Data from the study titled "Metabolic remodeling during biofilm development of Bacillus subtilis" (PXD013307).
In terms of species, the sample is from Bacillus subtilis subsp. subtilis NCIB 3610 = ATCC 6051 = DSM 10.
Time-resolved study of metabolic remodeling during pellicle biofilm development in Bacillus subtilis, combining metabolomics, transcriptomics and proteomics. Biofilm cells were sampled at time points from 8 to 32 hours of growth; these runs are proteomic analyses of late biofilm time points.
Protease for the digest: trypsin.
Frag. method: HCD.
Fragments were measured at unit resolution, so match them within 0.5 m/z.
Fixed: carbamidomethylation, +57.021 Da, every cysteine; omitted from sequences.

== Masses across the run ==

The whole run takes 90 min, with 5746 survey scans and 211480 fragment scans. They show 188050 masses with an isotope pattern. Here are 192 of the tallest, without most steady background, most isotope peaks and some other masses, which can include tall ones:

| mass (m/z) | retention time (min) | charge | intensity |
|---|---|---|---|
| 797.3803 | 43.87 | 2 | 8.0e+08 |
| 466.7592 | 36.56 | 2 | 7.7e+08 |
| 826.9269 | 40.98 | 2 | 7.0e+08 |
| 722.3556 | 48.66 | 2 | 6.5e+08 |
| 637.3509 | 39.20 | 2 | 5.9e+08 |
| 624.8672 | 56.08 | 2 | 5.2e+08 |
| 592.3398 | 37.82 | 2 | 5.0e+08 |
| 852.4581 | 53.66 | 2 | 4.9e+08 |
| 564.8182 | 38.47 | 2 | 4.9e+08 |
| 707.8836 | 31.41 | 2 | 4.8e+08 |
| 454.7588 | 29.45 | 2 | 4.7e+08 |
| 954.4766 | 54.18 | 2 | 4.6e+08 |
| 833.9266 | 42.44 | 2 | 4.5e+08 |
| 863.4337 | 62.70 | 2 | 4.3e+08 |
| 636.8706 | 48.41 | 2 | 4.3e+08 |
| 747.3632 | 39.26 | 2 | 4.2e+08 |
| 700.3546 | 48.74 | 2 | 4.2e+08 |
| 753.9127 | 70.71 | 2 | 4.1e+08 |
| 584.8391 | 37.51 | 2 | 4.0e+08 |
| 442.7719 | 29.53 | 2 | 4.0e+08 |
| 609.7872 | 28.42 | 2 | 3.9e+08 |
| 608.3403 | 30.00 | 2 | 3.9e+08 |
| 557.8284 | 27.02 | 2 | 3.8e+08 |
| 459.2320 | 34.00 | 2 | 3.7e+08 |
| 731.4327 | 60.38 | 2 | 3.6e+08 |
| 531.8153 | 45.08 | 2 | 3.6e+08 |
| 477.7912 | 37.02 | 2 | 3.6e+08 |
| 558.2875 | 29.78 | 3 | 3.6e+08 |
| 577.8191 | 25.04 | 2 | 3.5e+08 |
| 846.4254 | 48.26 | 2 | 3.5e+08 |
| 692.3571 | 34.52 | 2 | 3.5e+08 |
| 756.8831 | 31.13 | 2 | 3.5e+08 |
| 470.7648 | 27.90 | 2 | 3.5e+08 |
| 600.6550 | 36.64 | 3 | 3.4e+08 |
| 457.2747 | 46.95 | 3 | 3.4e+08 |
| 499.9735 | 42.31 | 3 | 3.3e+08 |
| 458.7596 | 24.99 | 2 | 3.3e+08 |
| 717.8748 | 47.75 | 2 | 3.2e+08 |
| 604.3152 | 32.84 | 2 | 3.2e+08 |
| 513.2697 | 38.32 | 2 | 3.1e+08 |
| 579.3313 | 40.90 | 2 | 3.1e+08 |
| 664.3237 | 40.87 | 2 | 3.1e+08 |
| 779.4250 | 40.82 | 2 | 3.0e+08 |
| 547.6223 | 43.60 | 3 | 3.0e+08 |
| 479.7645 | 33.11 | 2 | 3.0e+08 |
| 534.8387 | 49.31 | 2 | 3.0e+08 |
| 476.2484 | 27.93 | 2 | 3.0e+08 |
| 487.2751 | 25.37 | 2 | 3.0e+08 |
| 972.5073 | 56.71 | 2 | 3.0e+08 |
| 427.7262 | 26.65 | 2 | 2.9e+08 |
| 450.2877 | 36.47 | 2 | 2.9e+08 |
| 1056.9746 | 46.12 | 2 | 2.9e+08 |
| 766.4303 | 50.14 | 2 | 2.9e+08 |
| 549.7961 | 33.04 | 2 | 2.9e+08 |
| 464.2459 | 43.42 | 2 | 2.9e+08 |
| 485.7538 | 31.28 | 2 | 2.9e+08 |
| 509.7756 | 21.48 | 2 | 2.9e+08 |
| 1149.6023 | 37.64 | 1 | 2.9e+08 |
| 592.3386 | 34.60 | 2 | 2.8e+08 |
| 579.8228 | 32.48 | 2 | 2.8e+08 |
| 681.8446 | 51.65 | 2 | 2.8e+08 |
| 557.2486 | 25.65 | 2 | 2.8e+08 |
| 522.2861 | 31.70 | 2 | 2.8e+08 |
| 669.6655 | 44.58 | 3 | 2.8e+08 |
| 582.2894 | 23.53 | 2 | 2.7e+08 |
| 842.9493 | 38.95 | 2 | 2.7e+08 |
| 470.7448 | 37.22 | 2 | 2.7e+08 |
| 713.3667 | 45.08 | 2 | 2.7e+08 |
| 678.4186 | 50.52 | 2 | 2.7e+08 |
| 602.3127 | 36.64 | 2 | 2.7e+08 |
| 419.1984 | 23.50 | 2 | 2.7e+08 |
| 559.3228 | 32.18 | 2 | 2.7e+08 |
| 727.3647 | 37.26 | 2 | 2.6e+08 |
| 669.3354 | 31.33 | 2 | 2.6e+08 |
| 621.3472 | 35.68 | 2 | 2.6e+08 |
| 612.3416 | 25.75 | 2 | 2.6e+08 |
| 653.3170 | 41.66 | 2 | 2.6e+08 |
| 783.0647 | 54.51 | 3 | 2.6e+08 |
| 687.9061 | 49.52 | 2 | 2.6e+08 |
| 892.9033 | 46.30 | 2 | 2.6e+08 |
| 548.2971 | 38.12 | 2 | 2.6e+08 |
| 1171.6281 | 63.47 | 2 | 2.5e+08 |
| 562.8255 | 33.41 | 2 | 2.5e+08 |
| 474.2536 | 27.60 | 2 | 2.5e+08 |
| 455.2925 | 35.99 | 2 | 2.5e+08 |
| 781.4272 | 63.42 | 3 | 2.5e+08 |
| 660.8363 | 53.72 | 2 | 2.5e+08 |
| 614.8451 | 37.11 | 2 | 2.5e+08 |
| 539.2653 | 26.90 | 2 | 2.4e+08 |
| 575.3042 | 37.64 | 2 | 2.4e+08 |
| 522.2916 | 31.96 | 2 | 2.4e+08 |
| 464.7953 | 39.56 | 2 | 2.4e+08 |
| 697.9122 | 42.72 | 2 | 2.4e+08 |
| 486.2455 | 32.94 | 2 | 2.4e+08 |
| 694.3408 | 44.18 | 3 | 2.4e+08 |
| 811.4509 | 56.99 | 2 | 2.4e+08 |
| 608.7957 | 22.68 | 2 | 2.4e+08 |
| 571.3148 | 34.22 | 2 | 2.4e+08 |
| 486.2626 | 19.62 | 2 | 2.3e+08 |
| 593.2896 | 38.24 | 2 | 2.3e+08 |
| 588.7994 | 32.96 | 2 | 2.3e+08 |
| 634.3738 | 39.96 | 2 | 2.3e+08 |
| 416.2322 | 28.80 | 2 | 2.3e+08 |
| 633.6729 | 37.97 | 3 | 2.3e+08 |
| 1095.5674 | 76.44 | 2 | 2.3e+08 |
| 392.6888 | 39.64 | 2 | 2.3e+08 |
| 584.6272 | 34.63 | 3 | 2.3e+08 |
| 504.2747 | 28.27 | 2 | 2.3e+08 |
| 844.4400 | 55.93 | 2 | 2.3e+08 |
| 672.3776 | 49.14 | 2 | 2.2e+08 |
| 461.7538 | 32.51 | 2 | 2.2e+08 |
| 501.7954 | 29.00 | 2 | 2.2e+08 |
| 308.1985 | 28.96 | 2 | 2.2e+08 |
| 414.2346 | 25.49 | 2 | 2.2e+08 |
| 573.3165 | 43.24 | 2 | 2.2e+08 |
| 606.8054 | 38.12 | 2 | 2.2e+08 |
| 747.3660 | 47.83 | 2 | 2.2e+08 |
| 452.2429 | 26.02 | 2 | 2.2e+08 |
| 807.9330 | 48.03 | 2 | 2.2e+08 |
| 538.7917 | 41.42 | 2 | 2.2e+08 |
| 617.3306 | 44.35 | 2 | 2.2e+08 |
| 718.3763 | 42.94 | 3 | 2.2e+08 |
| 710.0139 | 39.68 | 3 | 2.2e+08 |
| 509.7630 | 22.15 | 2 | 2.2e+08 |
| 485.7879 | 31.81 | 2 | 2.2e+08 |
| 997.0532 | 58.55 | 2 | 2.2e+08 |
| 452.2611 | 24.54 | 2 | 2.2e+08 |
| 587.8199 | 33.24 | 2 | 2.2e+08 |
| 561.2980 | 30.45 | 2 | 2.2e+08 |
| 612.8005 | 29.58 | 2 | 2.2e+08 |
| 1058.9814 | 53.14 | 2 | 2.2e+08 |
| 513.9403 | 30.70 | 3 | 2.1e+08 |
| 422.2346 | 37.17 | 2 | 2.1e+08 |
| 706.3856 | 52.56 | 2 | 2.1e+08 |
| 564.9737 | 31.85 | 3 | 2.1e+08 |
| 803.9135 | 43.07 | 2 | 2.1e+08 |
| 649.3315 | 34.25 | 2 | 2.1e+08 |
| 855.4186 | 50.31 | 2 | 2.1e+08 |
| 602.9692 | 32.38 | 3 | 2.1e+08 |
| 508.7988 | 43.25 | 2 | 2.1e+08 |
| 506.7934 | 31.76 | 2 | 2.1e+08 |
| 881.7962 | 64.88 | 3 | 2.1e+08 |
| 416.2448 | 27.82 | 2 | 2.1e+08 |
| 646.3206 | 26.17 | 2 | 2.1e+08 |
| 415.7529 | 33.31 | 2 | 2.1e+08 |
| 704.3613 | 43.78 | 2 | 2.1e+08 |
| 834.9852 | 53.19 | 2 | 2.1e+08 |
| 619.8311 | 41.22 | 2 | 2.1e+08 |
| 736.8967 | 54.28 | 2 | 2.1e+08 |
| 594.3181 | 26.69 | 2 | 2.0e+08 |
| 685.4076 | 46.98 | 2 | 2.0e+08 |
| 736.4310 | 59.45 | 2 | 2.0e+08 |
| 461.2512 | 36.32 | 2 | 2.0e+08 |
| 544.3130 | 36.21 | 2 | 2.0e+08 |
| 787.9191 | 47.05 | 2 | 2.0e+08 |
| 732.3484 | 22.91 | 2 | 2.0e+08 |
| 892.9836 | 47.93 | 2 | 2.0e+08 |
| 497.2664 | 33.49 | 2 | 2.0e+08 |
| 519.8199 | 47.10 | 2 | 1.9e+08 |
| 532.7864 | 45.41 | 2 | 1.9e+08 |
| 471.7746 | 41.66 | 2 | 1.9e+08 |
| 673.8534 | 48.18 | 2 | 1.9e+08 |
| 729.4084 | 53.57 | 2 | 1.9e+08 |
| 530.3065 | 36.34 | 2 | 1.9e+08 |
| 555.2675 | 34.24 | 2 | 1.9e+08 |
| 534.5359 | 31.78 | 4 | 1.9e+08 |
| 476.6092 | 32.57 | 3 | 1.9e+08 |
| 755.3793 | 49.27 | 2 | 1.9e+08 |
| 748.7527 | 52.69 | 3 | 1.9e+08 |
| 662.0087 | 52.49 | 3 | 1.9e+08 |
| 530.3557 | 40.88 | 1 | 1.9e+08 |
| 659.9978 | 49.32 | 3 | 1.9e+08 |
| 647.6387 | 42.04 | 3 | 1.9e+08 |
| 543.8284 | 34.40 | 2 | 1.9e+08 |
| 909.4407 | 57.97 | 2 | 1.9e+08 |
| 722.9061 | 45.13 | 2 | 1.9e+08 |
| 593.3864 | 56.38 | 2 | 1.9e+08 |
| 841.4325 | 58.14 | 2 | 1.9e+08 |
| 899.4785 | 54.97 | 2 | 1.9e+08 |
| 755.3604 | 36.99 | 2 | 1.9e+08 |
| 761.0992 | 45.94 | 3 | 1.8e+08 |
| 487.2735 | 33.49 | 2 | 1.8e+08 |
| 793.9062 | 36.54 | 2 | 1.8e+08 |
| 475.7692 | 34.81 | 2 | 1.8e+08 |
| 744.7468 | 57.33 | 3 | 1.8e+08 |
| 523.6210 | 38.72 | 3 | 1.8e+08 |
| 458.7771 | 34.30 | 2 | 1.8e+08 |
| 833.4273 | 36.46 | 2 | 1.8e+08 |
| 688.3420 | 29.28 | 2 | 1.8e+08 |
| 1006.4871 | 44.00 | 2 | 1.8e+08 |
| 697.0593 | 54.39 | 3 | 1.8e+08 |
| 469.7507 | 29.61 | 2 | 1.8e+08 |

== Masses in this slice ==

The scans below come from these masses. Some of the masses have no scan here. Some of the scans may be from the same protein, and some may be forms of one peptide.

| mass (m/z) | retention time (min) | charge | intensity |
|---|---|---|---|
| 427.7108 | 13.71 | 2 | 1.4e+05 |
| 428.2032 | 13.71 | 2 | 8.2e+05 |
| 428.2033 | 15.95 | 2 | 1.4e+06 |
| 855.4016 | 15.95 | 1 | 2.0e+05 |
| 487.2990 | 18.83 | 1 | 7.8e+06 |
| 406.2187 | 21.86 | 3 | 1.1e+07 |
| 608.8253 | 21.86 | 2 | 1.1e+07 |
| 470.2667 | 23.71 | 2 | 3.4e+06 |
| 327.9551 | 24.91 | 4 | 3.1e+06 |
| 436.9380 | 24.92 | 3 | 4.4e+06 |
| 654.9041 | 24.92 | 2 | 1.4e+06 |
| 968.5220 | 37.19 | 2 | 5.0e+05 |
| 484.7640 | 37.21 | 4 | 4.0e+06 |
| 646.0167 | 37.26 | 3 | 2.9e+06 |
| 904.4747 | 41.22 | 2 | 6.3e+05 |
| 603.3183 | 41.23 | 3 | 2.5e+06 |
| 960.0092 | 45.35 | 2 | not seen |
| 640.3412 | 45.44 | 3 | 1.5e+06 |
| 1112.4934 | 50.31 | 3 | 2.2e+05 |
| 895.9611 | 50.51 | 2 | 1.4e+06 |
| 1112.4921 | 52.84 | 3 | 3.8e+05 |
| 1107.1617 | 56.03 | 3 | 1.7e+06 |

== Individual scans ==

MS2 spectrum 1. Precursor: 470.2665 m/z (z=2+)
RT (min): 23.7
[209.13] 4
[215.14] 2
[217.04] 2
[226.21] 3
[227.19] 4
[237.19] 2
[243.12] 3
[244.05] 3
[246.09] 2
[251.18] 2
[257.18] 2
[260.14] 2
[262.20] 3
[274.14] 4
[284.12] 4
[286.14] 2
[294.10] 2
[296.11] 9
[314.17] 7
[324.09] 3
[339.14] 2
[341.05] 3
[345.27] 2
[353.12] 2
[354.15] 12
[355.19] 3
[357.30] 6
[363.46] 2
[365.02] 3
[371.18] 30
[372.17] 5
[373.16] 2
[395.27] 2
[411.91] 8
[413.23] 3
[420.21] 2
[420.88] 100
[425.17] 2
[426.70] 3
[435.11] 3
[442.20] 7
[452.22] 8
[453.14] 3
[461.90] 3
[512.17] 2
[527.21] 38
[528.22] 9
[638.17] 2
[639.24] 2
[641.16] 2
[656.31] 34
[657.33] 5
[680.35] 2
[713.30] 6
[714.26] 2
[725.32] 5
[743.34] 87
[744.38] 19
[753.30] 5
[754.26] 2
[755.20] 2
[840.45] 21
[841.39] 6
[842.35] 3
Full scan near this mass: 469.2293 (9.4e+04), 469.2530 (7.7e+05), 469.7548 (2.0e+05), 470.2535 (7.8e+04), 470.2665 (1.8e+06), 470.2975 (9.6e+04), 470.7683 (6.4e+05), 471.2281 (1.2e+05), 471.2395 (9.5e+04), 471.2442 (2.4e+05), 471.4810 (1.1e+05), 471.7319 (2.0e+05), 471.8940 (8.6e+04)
Putative peptide: VPSEGVPVR (prob. 0.99)
Matched peaks: 274.14 y2 | 371.18 y3 | 527.21 y5 | 656.31 y6 | 743.34 y7 | 840.45 y8 | 420.88 y8++ | 284.12 b3 | 413.23 b4 | 354.15 y3-NH3 | 725.32 y7-H2O | 442.20 a5 | 355.19 y3-NH3 isotope | 528.22 y5 isotope | 657.33 y6 isotope | 744.38 y7 isotope | 841.39 y8 isotope

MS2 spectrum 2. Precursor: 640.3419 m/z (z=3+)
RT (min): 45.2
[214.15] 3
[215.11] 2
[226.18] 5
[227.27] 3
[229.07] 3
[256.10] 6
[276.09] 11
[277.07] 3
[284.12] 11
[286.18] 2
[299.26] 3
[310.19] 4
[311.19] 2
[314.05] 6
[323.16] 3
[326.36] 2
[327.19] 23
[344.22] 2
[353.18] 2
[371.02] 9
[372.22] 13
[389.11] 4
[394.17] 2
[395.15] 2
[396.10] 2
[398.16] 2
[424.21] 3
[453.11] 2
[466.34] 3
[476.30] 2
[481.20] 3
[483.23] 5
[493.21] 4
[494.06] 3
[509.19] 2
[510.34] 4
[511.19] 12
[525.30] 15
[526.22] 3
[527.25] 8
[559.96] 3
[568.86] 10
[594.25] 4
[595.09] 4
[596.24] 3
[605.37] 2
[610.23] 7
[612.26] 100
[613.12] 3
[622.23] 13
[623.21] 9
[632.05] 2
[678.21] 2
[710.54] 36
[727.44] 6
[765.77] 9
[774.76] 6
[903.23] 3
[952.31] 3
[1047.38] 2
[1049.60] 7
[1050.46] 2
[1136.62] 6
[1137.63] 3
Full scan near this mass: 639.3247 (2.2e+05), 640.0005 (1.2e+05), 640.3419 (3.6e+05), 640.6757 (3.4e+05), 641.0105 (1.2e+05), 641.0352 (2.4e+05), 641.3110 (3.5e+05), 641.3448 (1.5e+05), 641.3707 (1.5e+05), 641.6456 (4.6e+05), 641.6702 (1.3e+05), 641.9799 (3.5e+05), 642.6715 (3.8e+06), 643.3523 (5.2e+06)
Putative peptide: [Gln->pyro-Glu]-QLFQPWSPPKPEEPKK (prob. 0.90)
Matched peaks: 727.44 y6 | 1049.60 y9 | 525.30 y9++ | 1136.62 y10 | 568.86 y10++ | 710.54 y12++ | 612.26 y5-H2O | 344.22 a3 | 372.22 y3 or b3 | 613.12 y5-H2O isotope | 1050.46 y9 isotope | 1137.63 y10 isotope

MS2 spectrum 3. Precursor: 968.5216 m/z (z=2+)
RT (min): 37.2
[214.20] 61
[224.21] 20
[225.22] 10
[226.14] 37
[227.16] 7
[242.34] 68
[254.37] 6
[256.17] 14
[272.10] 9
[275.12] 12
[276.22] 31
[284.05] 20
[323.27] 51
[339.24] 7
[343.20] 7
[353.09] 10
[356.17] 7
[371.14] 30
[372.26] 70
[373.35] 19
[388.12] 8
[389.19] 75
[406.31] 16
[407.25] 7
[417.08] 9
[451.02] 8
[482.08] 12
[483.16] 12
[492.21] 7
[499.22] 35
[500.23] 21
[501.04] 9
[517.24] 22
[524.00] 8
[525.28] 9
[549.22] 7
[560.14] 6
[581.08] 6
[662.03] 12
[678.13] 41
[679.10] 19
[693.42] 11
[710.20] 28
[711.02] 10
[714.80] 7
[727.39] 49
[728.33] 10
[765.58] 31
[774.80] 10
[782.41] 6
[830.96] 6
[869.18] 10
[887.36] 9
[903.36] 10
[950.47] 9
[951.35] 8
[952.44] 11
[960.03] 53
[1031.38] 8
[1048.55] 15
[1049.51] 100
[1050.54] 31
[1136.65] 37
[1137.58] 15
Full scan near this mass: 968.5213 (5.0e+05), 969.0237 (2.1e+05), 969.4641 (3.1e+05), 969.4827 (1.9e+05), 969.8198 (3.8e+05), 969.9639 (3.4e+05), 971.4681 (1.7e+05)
Compared with scan 2, this peptide measures about 17.02 Da heavier. Shared peaks include scan 2's y6, y9, y9++ and y10.
Putative peptide: QLFQPWSPPKPEEPKK (prob. 0.99)
Matched peaks: 275.12 y2 | 372.26 y3 | 727.39 y6 | 952.44 y8 | 1049.51 y9 | 525.28 y9++ | 1136.65 y10 | 662.03 y11++ | 389.19 b3 | 517.24 b4 | 887.36 b7 | 224.21 b2-H2O | 371.14 b3-H2O | 499.22 b4-H2O | 782.41 b6-H2O | 214.20 a2 | 373.35 y3 isotope | 728.33 y6 isotope | 1050.54 y9 isotope | 1137.58 y10 isotope

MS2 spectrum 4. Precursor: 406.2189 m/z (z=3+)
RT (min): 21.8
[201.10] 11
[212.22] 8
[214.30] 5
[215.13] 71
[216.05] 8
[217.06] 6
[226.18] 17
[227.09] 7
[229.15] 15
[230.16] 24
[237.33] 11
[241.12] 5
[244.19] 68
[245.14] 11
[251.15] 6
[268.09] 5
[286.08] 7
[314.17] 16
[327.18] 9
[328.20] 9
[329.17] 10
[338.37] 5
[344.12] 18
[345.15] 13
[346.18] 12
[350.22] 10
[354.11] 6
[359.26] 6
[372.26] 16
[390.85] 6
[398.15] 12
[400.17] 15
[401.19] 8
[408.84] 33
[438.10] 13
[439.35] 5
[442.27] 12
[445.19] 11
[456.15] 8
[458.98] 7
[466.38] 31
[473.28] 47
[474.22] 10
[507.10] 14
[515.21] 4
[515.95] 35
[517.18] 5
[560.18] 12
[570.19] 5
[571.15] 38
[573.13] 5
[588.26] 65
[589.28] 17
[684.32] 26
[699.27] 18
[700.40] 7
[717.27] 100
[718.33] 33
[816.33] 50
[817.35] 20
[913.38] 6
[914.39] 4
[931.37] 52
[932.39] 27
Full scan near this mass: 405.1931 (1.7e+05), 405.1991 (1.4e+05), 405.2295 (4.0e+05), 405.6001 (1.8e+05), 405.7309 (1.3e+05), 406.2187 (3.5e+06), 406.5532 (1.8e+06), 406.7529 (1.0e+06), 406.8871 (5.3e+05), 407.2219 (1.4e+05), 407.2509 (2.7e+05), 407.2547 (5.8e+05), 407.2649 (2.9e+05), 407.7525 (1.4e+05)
Putative peptide: SVVDVEDTKPK (prob. 0.99)
Matched peaks: 244.19 y2 | 372.26 y3 | 473.28 y4 | 237.33 y4++ | 588.26 y5 | 717.27 y6 | 359.26 y6++ | 816.33 y7 | 408.84 y7++ | 931.37 y8 | 466.38 y8++ | 515.95 y9++ | 286.08 b3 | 226.18 y2-H2O | 354.11 y3-H2O | 456.15 y4-NH3 | 699.27 y6-H2O | 350.22 y6-H2O++ | 913.38 y8-H2O | 268.09 b3-H2O | 474.22 y4 isotope | 589.28 y5 isotope | 700.40 y6-H2O isotope | 718.33 y6 isotope | 817.35 y7 isotope | 932.39 y8 isotope

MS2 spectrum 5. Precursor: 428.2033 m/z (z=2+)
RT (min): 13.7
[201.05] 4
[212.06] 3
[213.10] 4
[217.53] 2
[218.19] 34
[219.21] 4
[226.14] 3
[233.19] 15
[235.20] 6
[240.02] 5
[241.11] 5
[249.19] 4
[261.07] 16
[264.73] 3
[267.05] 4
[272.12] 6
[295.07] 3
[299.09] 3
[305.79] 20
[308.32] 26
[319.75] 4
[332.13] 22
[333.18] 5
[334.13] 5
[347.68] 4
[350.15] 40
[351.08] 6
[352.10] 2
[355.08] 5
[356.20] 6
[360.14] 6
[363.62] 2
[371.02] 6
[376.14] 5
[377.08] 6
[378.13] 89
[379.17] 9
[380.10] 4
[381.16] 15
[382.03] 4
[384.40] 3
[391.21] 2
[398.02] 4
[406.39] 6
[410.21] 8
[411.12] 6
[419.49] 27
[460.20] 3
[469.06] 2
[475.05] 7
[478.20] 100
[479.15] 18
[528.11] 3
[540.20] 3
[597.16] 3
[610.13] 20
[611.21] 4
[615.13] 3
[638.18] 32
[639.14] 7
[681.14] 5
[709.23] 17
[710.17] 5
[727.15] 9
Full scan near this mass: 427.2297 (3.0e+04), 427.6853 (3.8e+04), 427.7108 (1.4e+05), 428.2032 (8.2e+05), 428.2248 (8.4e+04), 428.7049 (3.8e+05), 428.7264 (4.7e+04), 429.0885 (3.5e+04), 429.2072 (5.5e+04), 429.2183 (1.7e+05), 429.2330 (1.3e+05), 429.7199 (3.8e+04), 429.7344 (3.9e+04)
Putative peptide: [Gln->pyro-Glu]-QEHPYAK (prob. 0.95)
Matched peaks: 218.19 y2 | 381.16 y3 | 478.20 y4 | 308.32 y5++ | 241.11 b2 | 378.13 b3 | 475.05 b4 | 638.18 b5 | 709.23 b6 | 201.05 y2-NH3 | 360.14 b3-H2O | 213.10 a2 | 350.15 a3 | 379.17 b3 isotope | 382.03 y3 isotope | 479.15 y4 isotope | 639.14 b5 isotope | 710.17 b6 isotope

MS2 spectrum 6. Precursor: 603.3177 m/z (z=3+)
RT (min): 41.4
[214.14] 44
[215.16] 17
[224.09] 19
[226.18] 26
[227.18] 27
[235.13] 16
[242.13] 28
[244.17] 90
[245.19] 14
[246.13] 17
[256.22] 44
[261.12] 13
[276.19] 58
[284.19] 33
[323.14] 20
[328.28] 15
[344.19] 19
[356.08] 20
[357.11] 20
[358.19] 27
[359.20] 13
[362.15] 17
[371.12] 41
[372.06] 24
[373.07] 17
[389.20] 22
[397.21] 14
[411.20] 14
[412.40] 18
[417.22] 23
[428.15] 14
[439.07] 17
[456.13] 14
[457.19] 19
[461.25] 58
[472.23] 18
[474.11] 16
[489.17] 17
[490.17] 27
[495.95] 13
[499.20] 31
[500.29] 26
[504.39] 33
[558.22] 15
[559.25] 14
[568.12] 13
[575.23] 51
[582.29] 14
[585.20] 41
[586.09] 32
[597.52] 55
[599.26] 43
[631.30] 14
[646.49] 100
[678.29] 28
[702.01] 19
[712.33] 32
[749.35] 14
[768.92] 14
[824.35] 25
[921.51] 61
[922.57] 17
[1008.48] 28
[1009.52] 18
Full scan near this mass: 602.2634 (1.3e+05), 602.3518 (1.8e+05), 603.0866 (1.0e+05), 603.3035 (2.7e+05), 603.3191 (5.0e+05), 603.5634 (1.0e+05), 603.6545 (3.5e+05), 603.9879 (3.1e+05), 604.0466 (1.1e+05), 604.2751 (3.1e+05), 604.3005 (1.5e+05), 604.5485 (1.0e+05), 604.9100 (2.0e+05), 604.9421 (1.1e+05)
Compared with scan 3, this peptide measures about 128.10 Da lighter. The peaks in common include that scan's b3. Shifted by that mass, divided by the ion's charge: scan 3's y3 to 244.17 (y2 here), y6 to 599.26 (y5 here), y8 to 824.35 (y7 here), y9 to 921.51 (y8 here), y9++ to 461.25 (y8++ here).
Putative peptide: QLFQPWSPPKPEEPK (prob. 0.99)
Matched peaks: 244.17 y2 | 599.26 y5 | 824.35 y7 | 921.51 y8 | 461.25 y8++ | 1008.48 y9 | 646.49 y11++ | 242.13 b2 | 389.20 b3 | 226.18 y2-H2O | 582.29 y5-NH3 | 224.09 b2-H2O | 499.20 b4-H2O | 214.14 a2 | 597.52 p-H2O+++ | 922.57 y8 isotope | 1009.52 y9 isotope

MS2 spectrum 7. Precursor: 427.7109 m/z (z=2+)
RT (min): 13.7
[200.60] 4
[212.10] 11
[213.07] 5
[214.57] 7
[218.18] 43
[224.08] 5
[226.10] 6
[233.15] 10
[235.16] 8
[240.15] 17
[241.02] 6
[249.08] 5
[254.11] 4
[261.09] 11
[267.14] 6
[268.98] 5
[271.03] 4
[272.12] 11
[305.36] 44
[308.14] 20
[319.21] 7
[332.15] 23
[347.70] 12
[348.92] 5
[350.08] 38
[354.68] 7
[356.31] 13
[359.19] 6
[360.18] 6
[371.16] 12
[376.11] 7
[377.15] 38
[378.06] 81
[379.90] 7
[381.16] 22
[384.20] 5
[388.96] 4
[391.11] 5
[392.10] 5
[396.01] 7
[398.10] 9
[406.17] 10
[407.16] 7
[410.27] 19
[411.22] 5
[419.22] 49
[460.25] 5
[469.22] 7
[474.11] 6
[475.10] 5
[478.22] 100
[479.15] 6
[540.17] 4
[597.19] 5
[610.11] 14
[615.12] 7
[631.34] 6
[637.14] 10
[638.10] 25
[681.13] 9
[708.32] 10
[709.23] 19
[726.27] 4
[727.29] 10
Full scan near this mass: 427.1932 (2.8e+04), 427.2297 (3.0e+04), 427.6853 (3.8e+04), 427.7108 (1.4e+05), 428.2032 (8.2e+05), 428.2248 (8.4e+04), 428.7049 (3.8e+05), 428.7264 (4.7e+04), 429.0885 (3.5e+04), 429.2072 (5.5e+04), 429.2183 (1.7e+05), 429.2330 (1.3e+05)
Compared with scan 5, the neutral mass is about 0.98 Da lighter. Recurring here: scan 5's y2, y3, y4 and y5++.
Putative peptide: QE[Dehydrated]HPYAK (prob. 0.90)
Matched peaks: 218.18 y2 | 381.16 y3 | 478.22 y4 | 308.14 y5++ | 726.27 y6 | 240.15 b2 | 377.15 b3 | 637.14 b5 | 708.32 b6 | 359.19 b3-H2O | 360.18 b3-NH3 | 212.10 a2 | 479.15 y4 isotope

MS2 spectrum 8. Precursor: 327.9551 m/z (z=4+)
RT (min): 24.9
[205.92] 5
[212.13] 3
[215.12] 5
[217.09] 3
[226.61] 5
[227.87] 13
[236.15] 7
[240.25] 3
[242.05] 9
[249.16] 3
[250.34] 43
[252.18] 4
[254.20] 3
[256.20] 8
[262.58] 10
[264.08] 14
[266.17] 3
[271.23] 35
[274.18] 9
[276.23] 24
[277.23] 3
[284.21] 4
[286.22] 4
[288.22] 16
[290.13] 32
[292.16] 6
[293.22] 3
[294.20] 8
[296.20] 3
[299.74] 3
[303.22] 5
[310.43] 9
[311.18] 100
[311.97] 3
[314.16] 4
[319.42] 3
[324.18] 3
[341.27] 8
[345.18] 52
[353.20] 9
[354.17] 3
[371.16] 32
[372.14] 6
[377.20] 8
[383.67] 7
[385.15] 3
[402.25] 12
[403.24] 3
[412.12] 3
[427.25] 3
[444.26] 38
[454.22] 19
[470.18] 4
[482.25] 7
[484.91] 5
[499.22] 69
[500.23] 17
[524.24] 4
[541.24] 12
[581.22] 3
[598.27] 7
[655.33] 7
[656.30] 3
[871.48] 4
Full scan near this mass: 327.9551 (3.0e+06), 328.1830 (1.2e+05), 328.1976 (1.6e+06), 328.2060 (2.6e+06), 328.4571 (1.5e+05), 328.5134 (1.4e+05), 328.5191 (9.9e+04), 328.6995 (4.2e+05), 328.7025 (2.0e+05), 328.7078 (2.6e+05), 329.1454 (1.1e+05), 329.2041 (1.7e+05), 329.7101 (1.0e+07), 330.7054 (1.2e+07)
Putative peptide: IKVPSEGVPVRK (prob. 0.99)
Matched peaks: 303.22 y2 | 402.25 y3 | 499.22 y4 | 250.34 y4++ | 655.33 y6 | 871.48 y8 | 484.91 y9++ | 242.05 b2 | 341.27 b3 | 454.22 b9++ | 403.24 y3 isotope | 500.23 y4 isotope | 656.30 y6 isotope

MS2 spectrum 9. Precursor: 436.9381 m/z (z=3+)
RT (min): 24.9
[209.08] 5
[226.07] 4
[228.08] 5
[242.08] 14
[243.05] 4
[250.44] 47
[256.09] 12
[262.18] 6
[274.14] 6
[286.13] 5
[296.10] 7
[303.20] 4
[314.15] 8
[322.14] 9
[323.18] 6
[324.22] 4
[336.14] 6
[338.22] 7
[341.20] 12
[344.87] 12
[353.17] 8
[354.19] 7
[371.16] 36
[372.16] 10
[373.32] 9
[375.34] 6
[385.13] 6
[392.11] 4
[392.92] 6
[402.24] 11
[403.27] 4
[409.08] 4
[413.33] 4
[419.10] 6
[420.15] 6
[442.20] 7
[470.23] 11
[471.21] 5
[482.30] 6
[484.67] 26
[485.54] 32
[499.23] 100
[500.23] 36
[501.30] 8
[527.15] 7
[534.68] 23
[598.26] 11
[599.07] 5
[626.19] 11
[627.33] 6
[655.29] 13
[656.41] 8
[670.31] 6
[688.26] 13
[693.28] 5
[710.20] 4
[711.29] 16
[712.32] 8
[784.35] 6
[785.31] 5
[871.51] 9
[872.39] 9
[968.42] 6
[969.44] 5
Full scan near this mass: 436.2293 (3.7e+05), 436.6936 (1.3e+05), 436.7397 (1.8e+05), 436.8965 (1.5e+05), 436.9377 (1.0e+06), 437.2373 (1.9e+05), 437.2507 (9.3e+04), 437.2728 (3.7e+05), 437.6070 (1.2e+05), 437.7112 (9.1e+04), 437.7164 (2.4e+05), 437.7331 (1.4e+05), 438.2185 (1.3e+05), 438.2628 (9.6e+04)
Same neutral mass as scan 8, in a different charge state and at about the same time. Shared peaks include that scan's b3, y2, y3, y4, y4++, y6, y8 and y9++.
Putative peptide: IKVPSEGVPVRK (prob. 0.99)
Matched peaks: 303.20 y2 | 402.24 y3 | 499.23 y4 | 250.44 y4++ | 598.26 y5 | 655.29 y6 | 784.35 y7 | 871.51 y8 | 968.42 y9 | 484.67 y9++ | 534.68 y10++ | 242.08 b2 | 341.20 b3 | 711.29 b7 | 286.13 y2-NH3 | 385.13 y3-NH3 | 693.28 b7-H2O | 403.27 y3 isotope | 500.23 y4 isotope | 599.07 y5 isotope | 712.32 b7 isotope

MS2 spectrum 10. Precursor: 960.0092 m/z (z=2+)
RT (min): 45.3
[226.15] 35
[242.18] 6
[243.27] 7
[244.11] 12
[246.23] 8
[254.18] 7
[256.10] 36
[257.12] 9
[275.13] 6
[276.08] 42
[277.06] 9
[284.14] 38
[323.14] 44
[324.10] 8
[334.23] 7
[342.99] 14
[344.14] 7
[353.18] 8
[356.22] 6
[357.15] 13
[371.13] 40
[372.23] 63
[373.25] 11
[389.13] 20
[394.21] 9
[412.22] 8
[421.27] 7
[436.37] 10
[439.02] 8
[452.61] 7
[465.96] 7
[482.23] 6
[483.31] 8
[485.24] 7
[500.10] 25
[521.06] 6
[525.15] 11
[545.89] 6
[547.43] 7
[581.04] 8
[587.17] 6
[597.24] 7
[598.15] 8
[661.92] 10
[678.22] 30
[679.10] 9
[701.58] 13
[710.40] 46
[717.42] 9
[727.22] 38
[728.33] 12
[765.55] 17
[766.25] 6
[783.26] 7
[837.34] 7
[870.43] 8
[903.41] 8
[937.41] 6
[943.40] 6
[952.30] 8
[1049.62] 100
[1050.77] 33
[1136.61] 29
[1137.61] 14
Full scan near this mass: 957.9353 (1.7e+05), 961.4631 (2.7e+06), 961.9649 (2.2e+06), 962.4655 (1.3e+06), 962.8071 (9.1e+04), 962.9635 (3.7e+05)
The same neutral mass as scan 2, at another charge and at about the same time. Recurring here: that scan's y6, y9, y9++ and y10.
Putative peptide: [Gln->pyro-Glu]-QLFQPWSPPKPEEPKK (prob. 0.99)
Matched peaks: 275.13 y2 | 727.22 y6 | 1049.62 y9 | 525.15 y9++ | 1136.61 y10 | 661.92 y11++ | 500.10 b4 | 597.24 b5 | 783.26 b6 | 870.43 b7 | 837.34 y7-H2O | 482.23 b4-H2O | 766.25 b6-NH3 | 372.23 y3 or b3 | 483.31 b4-NH3 or y4-H2O | 728.33 y6 isotope | 1050.77 y9 isotope | 1137.61 y10 isotope

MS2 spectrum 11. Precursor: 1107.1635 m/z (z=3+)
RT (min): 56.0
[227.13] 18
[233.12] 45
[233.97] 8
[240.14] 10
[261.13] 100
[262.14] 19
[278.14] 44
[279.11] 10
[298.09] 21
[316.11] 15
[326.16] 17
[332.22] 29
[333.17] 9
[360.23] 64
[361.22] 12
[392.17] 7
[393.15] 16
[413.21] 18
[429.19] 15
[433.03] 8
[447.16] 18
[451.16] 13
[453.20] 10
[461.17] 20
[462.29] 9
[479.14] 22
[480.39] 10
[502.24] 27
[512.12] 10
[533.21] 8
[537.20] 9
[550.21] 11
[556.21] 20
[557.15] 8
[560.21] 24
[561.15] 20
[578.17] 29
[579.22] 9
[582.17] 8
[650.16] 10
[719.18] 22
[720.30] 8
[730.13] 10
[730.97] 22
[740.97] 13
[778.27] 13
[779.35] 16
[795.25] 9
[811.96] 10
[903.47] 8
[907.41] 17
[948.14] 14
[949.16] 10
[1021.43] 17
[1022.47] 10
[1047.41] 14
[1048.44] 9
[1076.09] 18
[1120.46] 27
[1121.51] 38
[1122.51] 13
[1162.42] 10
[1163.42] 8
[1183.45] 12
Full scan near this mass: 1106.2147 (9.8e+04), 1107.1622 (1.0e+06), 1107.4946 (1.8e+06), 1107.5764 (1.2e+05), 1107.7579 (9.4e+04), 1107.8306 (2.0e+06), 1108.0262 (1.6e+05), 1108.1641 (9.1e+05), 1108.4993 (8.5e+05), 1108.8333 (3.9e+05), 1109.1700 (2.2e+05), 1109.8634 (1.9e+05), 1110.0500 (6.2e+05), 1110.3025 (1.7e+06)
Putative peptide: SMPYVPPMPNLQENVYPEADVNDYYDMK (prob. 0.90)
Matched peaks: 278.14 y2 | 393.15 y3 | 556.21 y4 | 719.18 y5 | 360.23 y5++ | 1047.41 y8 | 1162.42 y9 | 582.17 y9++ | 811.96 y13++ | 316.11 b3 | 479.14 b4 | 578.17 b5 | 903.47 b8 | 261.13 y2-NH3 | 298.09 b3-H2O | 461.17 b4-H2O | 560.21 b5-H2O | 451.16 a4 | 550.21 a5 | 557.15 y4 isotope | 579.22 b5 isotope | 720.30 y5 isotope | 1048.44 y8 isotope | 1163.42 y9 isotope

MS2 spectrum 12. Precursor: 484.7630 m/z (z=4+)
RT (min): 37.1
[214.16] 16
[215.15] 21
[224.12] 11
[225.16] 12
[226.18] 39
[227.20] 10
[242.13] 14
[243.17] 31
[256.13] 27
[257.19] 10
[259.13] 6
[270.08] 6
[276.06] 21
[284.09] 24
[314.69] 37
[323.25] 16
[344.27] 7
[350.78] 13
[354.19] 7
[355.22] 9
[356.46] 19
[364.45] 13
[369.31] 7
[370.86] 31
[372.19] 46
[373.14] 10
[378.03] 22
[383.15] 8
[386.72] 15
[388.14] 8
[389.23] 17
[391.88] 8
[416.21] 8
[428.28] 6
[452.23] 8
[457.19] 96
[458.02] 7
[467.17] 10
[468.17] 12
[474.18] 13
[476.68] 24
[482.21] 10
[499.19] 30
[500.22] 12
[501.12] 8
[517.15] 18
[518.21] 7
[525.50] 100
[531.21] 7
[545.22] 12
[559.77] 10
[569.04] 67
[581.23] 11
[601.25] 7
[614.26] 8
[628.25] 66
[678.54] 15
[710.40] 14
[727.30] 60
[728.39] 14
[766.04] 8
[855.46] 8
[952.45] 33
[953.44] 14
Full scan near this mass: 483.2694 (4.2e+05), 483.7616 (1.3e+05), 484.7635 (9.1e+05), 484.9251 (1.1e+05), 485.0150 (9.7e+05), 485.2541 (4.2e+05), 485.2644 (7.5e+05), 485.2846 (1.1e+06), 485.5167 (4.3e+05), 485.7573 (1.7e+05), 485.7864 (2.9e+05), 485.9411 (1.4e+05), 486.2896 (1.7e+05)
Same neutral mass as scan 3, in a different charge state and at about the same time. The peaks in common include scan 3's b3, b4, y3, y6, y8 and y9++.
Putative peptide: QLFQPWSPPKPEEPKK (prob. 0.99)
Matched peaks: 372.19 y3 | 727.30 y6 | 855.46 y7 | 428.28 y7++ | 952.45 y8 | 476.68 y8++ | 525.50 y9++ | 350.78 y9+++ | 569.04 y10++ | 710.40 y12++ | 474.18 y12+++ | 242.13 b2 | 389.23 b3 | 517.15 b4 | 259.13 b4++ | 614.26 b5 | 354.19 y3-H2O | 224.12 b2-H2O | 499.19 b4-H2O | 214.16 a2 | 373.14 y3 isotope | 518.21 b4 isotope | 728.39 y6 isotope | 953.44 y8 isotope

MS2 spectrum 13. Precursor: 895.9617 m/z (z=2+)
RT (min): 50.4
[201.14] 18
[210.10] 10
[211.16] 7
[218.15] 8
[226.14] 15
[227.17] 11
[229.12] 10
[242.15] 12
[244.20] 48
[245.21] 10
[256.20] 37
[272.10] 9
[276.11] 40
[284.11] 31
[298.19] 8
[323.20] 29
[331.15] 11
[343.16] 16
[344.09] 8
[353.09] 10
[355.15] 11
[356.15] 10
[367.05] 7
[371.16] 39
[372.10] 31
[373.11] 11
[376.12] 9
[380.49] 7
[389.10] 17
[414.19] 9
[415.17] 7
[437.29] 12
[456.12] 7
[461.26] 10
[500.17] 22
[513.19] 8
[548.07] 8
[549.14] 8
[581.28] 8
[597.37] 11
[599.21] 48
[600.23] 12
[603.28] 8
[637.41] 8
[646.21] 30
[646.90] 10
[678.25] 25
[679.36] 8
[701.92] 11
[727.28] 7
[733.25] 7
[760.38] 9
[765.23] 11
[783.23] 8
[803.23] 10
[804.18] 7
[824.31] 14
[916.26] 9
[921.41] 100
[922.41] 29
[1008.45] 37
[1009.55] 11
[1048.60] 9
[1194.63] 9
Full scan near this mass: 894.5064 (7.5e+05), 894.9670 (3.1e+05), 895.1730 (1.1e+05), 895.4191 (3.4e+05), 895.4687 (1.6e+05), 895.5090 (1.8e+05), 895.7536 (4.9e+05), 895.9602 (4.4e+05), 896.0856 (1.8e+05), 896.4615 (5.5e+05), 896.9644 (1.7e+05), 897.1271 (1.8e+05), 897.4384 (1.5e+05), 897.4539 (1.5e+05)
Relative to scan 6, the neutral mass is about 17.02 Da lighter. Recurring here: that scan's y2, y5, y7, y8, y8++, y9 and y11++.
Putative peptide: [Gln->pyro-Glu]-QLFQPWSPPKPEEPK (prob. 0.99)
Matched peaks: 244.20 y2 | 373.11 y3 | 599.21 y5 | 727.28 y6 | 824.31 y7 | 921.41 y8 | 461.26 y8++ | 1008.45 y9 | 1194.63 y10 | 646.21 y11++ | 500.17 b4 | 597.37 b5 | 783.23 b6 | 226.14 y2-H2O | 581.28 y5-H2O | 765.23 b6-H2O | 355.15 y3-H2O or b3-NH3 | 600.23 y5 isotope | 922.41 y8 isotope | 1009.55 y9 isotope

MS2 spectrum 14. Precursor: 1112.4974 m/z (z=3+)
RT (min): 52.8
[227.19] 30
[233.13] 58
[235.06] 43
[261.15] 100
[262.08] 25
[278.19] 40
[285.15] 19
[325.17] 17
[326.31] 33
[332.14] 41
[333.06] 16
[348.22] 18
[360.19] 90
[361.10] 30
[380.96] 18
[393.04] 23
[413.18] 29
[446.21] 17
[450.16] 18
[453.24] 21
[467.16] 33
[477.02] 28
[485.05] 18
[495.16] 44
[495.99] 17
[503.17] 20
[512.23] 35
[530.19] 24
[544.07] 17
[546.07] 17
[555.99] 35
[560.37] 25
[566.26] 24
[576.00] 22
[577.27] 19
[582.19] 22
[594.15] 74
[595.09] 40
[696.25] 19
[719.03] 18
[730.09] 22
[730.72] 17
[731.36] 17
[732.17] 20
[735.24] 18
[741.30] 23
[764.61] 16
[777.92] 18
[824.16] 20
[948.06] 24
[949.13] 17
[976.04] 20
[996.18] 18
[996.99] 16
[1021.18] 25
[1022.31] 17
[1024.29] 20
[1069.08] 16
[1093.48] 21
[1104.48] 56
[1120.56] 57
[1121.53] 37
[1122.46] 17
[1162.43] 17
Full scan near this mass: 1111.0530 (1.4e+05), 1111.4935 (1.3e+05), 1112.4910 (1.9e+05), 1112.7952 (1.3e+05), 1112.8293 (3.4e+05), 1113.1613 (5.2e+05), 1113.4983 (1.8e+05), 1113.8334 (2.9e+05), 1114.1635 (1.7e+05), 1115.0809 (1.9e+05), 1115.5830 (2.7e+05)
Relative to scan 11, this peptide measures about 16.00 Da heavier. Shared peaks include scan 11's y2, y3, y4, y5++ and y9. Shifted by that mass: that scan's b3 to 332.14, b4 to 495.16, b5 to 594.15.
Putative peptide: SM[Oxidation]PYVPPMPNLQENVYPEADVNDYYDMK (prob. 0.90)
Matched peaks: 278.19 y2 | 393.04 y3 | 555.99 y4 | 360.19 y5++ | 1162.43 y9 | 235.06 b2 | 332.14 b3 | 495.16 b4 | 594.15 b5 | 495.99 b4 isotope

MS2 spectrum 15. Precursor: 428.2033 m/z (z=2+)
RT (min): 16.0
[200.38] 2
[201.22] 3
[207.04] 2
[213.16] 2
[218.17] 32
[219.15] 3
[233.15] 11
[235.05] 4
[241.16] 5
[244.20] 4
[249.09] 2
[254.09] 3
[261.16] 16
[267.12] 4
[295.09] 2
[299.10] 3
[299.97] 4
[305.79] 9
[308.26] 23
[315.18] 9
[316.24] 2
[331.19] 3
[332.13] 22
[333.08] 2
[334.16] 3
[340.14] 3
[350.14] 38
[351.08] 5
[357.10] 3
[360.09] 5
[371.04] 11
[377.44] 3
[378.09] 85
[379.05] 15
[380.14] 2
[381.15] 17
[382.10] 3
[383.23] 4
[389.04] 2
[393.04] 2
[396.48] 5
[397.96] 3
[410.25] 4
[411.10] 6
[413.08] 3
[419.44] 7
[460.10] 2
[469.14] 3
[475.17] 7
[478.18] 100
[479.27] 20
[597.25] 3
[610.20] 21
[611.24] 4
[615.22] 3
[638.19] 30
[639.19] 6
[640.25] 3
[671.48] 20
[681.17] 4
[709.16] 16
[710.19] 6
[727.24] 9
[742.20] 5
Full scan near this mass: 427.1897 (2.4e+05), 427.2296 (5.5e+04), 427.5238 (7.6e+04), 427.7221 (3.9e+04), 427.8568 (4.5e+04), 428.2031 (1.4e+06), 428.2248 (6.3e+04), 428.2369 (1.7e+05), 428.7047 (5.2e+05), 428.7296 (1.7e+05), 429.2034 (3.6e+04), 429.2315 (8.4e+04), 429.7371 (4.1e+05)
The same precursor as scan 5, but 2 min later. Shared peaks include scan 5's b3, b4, b5, b6, y2, y3, y4 and y5++.
Putative peptide: [Gln->pyro-Glu]-QEHPYAK (prob. 0.99)
Matched peaks: 218.17 y2 | 381.15 y3 | 478.18 y4 | 615.22 y5 | 308.26 y5++ | 241.16 b2 | 378.09 b3 | 475.17 b4 | 638.19 b5 | 709.16 b6 | 727.24 y6-NH3 | 360.09 b3-H2O | 213.16 a2 | 350.14 a3 | 610.20 a5 | 379.05 b3 isotope | 382.10 y3 isotope | 479.27 y4 isotope | 639.19 b5 isotope | 710.19 b6 isotope

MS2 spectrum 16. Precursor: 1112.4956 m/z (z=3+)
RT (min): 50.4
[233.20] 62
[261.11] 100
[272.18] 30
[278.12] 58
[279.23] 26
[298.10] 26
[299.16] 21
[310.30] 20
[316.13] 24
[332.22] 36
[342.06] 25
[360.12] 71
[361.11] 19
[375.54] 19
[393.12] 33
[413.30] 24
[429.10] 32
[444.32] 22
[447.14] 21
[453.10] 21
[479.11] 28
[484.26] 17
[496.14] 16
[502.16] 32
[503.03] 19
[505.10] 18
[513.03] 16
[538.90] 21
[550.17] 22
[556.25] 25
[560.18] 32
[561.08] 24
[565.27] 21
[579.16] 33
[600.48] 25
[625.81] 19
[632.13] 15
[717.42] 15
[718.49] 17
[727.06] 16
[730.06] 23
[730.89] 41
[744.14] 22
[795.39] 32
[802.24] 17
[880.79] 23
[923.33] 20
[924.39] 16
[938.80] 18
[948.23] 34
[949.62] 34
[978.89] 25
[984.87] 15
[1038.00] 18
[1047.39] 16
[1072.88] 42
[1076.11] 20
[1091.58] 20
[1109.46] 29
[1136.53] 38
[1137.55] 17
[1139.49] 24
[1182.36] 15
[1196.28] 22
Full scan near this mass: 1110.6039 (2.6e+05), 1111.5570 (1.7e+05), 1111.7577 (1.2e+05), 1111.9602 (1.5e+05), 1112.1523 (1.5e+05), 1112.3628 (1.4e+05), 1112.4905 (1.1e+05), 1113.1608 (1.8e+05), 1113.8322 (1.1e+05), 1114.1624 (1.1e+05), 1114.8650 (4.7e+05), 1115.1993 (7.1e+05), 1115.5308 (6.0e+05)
Same precursor as scan 14, but 2 min earlier. A modification may sit on another residue here, which would move the fragments between the two sites. Shared peaks include that scan's y2, y3, y4 and y5++.
Putative peptide: SMPYVPPM[Oxidation]PNLQENVYPEADVNDYYDMK (prob. 0.90)
Matched peaks: 278.12 y2 | 393.12 y3 | 556.25 y4 | 360.12 y5++ | 948.23 y7 | 1047.39 y8 | 316.13 b3 | 479.11 b4 | 938.80 b16++ | 261.11 y2-NH3 | 1038.00 y17-H2O++ | 298.10 b3-H2O | 560.18 b5-H2O

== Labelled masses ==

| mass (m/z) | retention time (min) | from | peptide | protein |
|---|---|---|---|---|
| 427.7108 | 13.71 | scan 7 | QE[Dehydrated]HPYAK | safA |
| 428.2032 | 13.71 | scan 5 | [Gln->pyro-Glu]-QEHPYAK | safA |
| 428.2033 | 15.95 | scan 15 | [Gln->pyro-Glu]-QEHPYAK | safA |
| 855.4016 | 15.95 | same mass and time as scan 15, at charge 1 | [Gln->pyro-Glu]-QEHPYAK | safA |
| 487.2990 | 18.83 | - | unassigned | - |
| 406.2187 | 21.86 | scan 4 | SVVDVEDTKPK | safA |
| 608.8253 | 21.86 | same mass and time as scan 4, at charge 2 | SVVDVEDTKPK | safA |
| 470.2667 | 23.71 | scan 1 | VPSEGVPVR | safA |
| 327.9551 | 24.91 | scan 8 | IKVPSEGVPVRK | safA |
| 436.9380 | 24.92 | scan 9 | IKVPSEGVPVRK | safA |
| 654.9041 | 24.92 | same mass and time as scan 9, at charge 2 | IKVPSEGVPVRK | safA |
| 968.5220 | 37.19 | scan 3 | QLFQPWSPPKPEEPKK | safA |
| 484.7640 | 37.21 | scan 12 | QLFQPWSPPKPEEPKK | safA |
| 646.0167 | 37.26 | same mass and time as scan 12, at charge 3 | QLFQPWSPPKPEEPKK | safA |
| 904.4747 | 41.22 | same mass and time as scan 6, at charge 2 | QLFQPWSPPKPEEPK | safA |
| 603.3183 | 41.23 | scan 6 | QLFQPWSPPKPEEPK | safA |
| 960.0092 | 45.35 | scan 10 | [Gln->pyro-Glu]-QLFQPWSPPKPEEPKK | safA |
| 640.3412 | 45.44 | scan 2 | [Gln->pyro-Glu]-QLFQPWSPPKPEEPKK | safA |
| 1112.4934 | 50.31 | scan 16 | SMPYVPPM[Oxidation]PNLQENVYPEADVNDYYDMK | safA |
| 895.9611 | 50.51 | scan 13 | [Gln->pyro-Glu]-QLFQPWSPPKPEEPK | safA |
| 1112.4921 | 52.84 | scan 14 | SM[Oxidation]PYVPPMPNLQENVYPEADVNDYYDMK | safA |
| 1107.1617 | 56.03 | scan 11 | SMPYVPPMPNLQENVYPEADVNDYYDMK | safA |

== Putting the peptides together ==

- Scans 1, 2, 3, 4, 5, 6, 7, 8, 9, 10, 11, 12, 13, 14, 15 and 16: 7 peptides of SpoIVD-associated factor A (safA, O32062). These scans cover residues 45-56, 71-77, 82-92 and 96-139 of its 387 residues.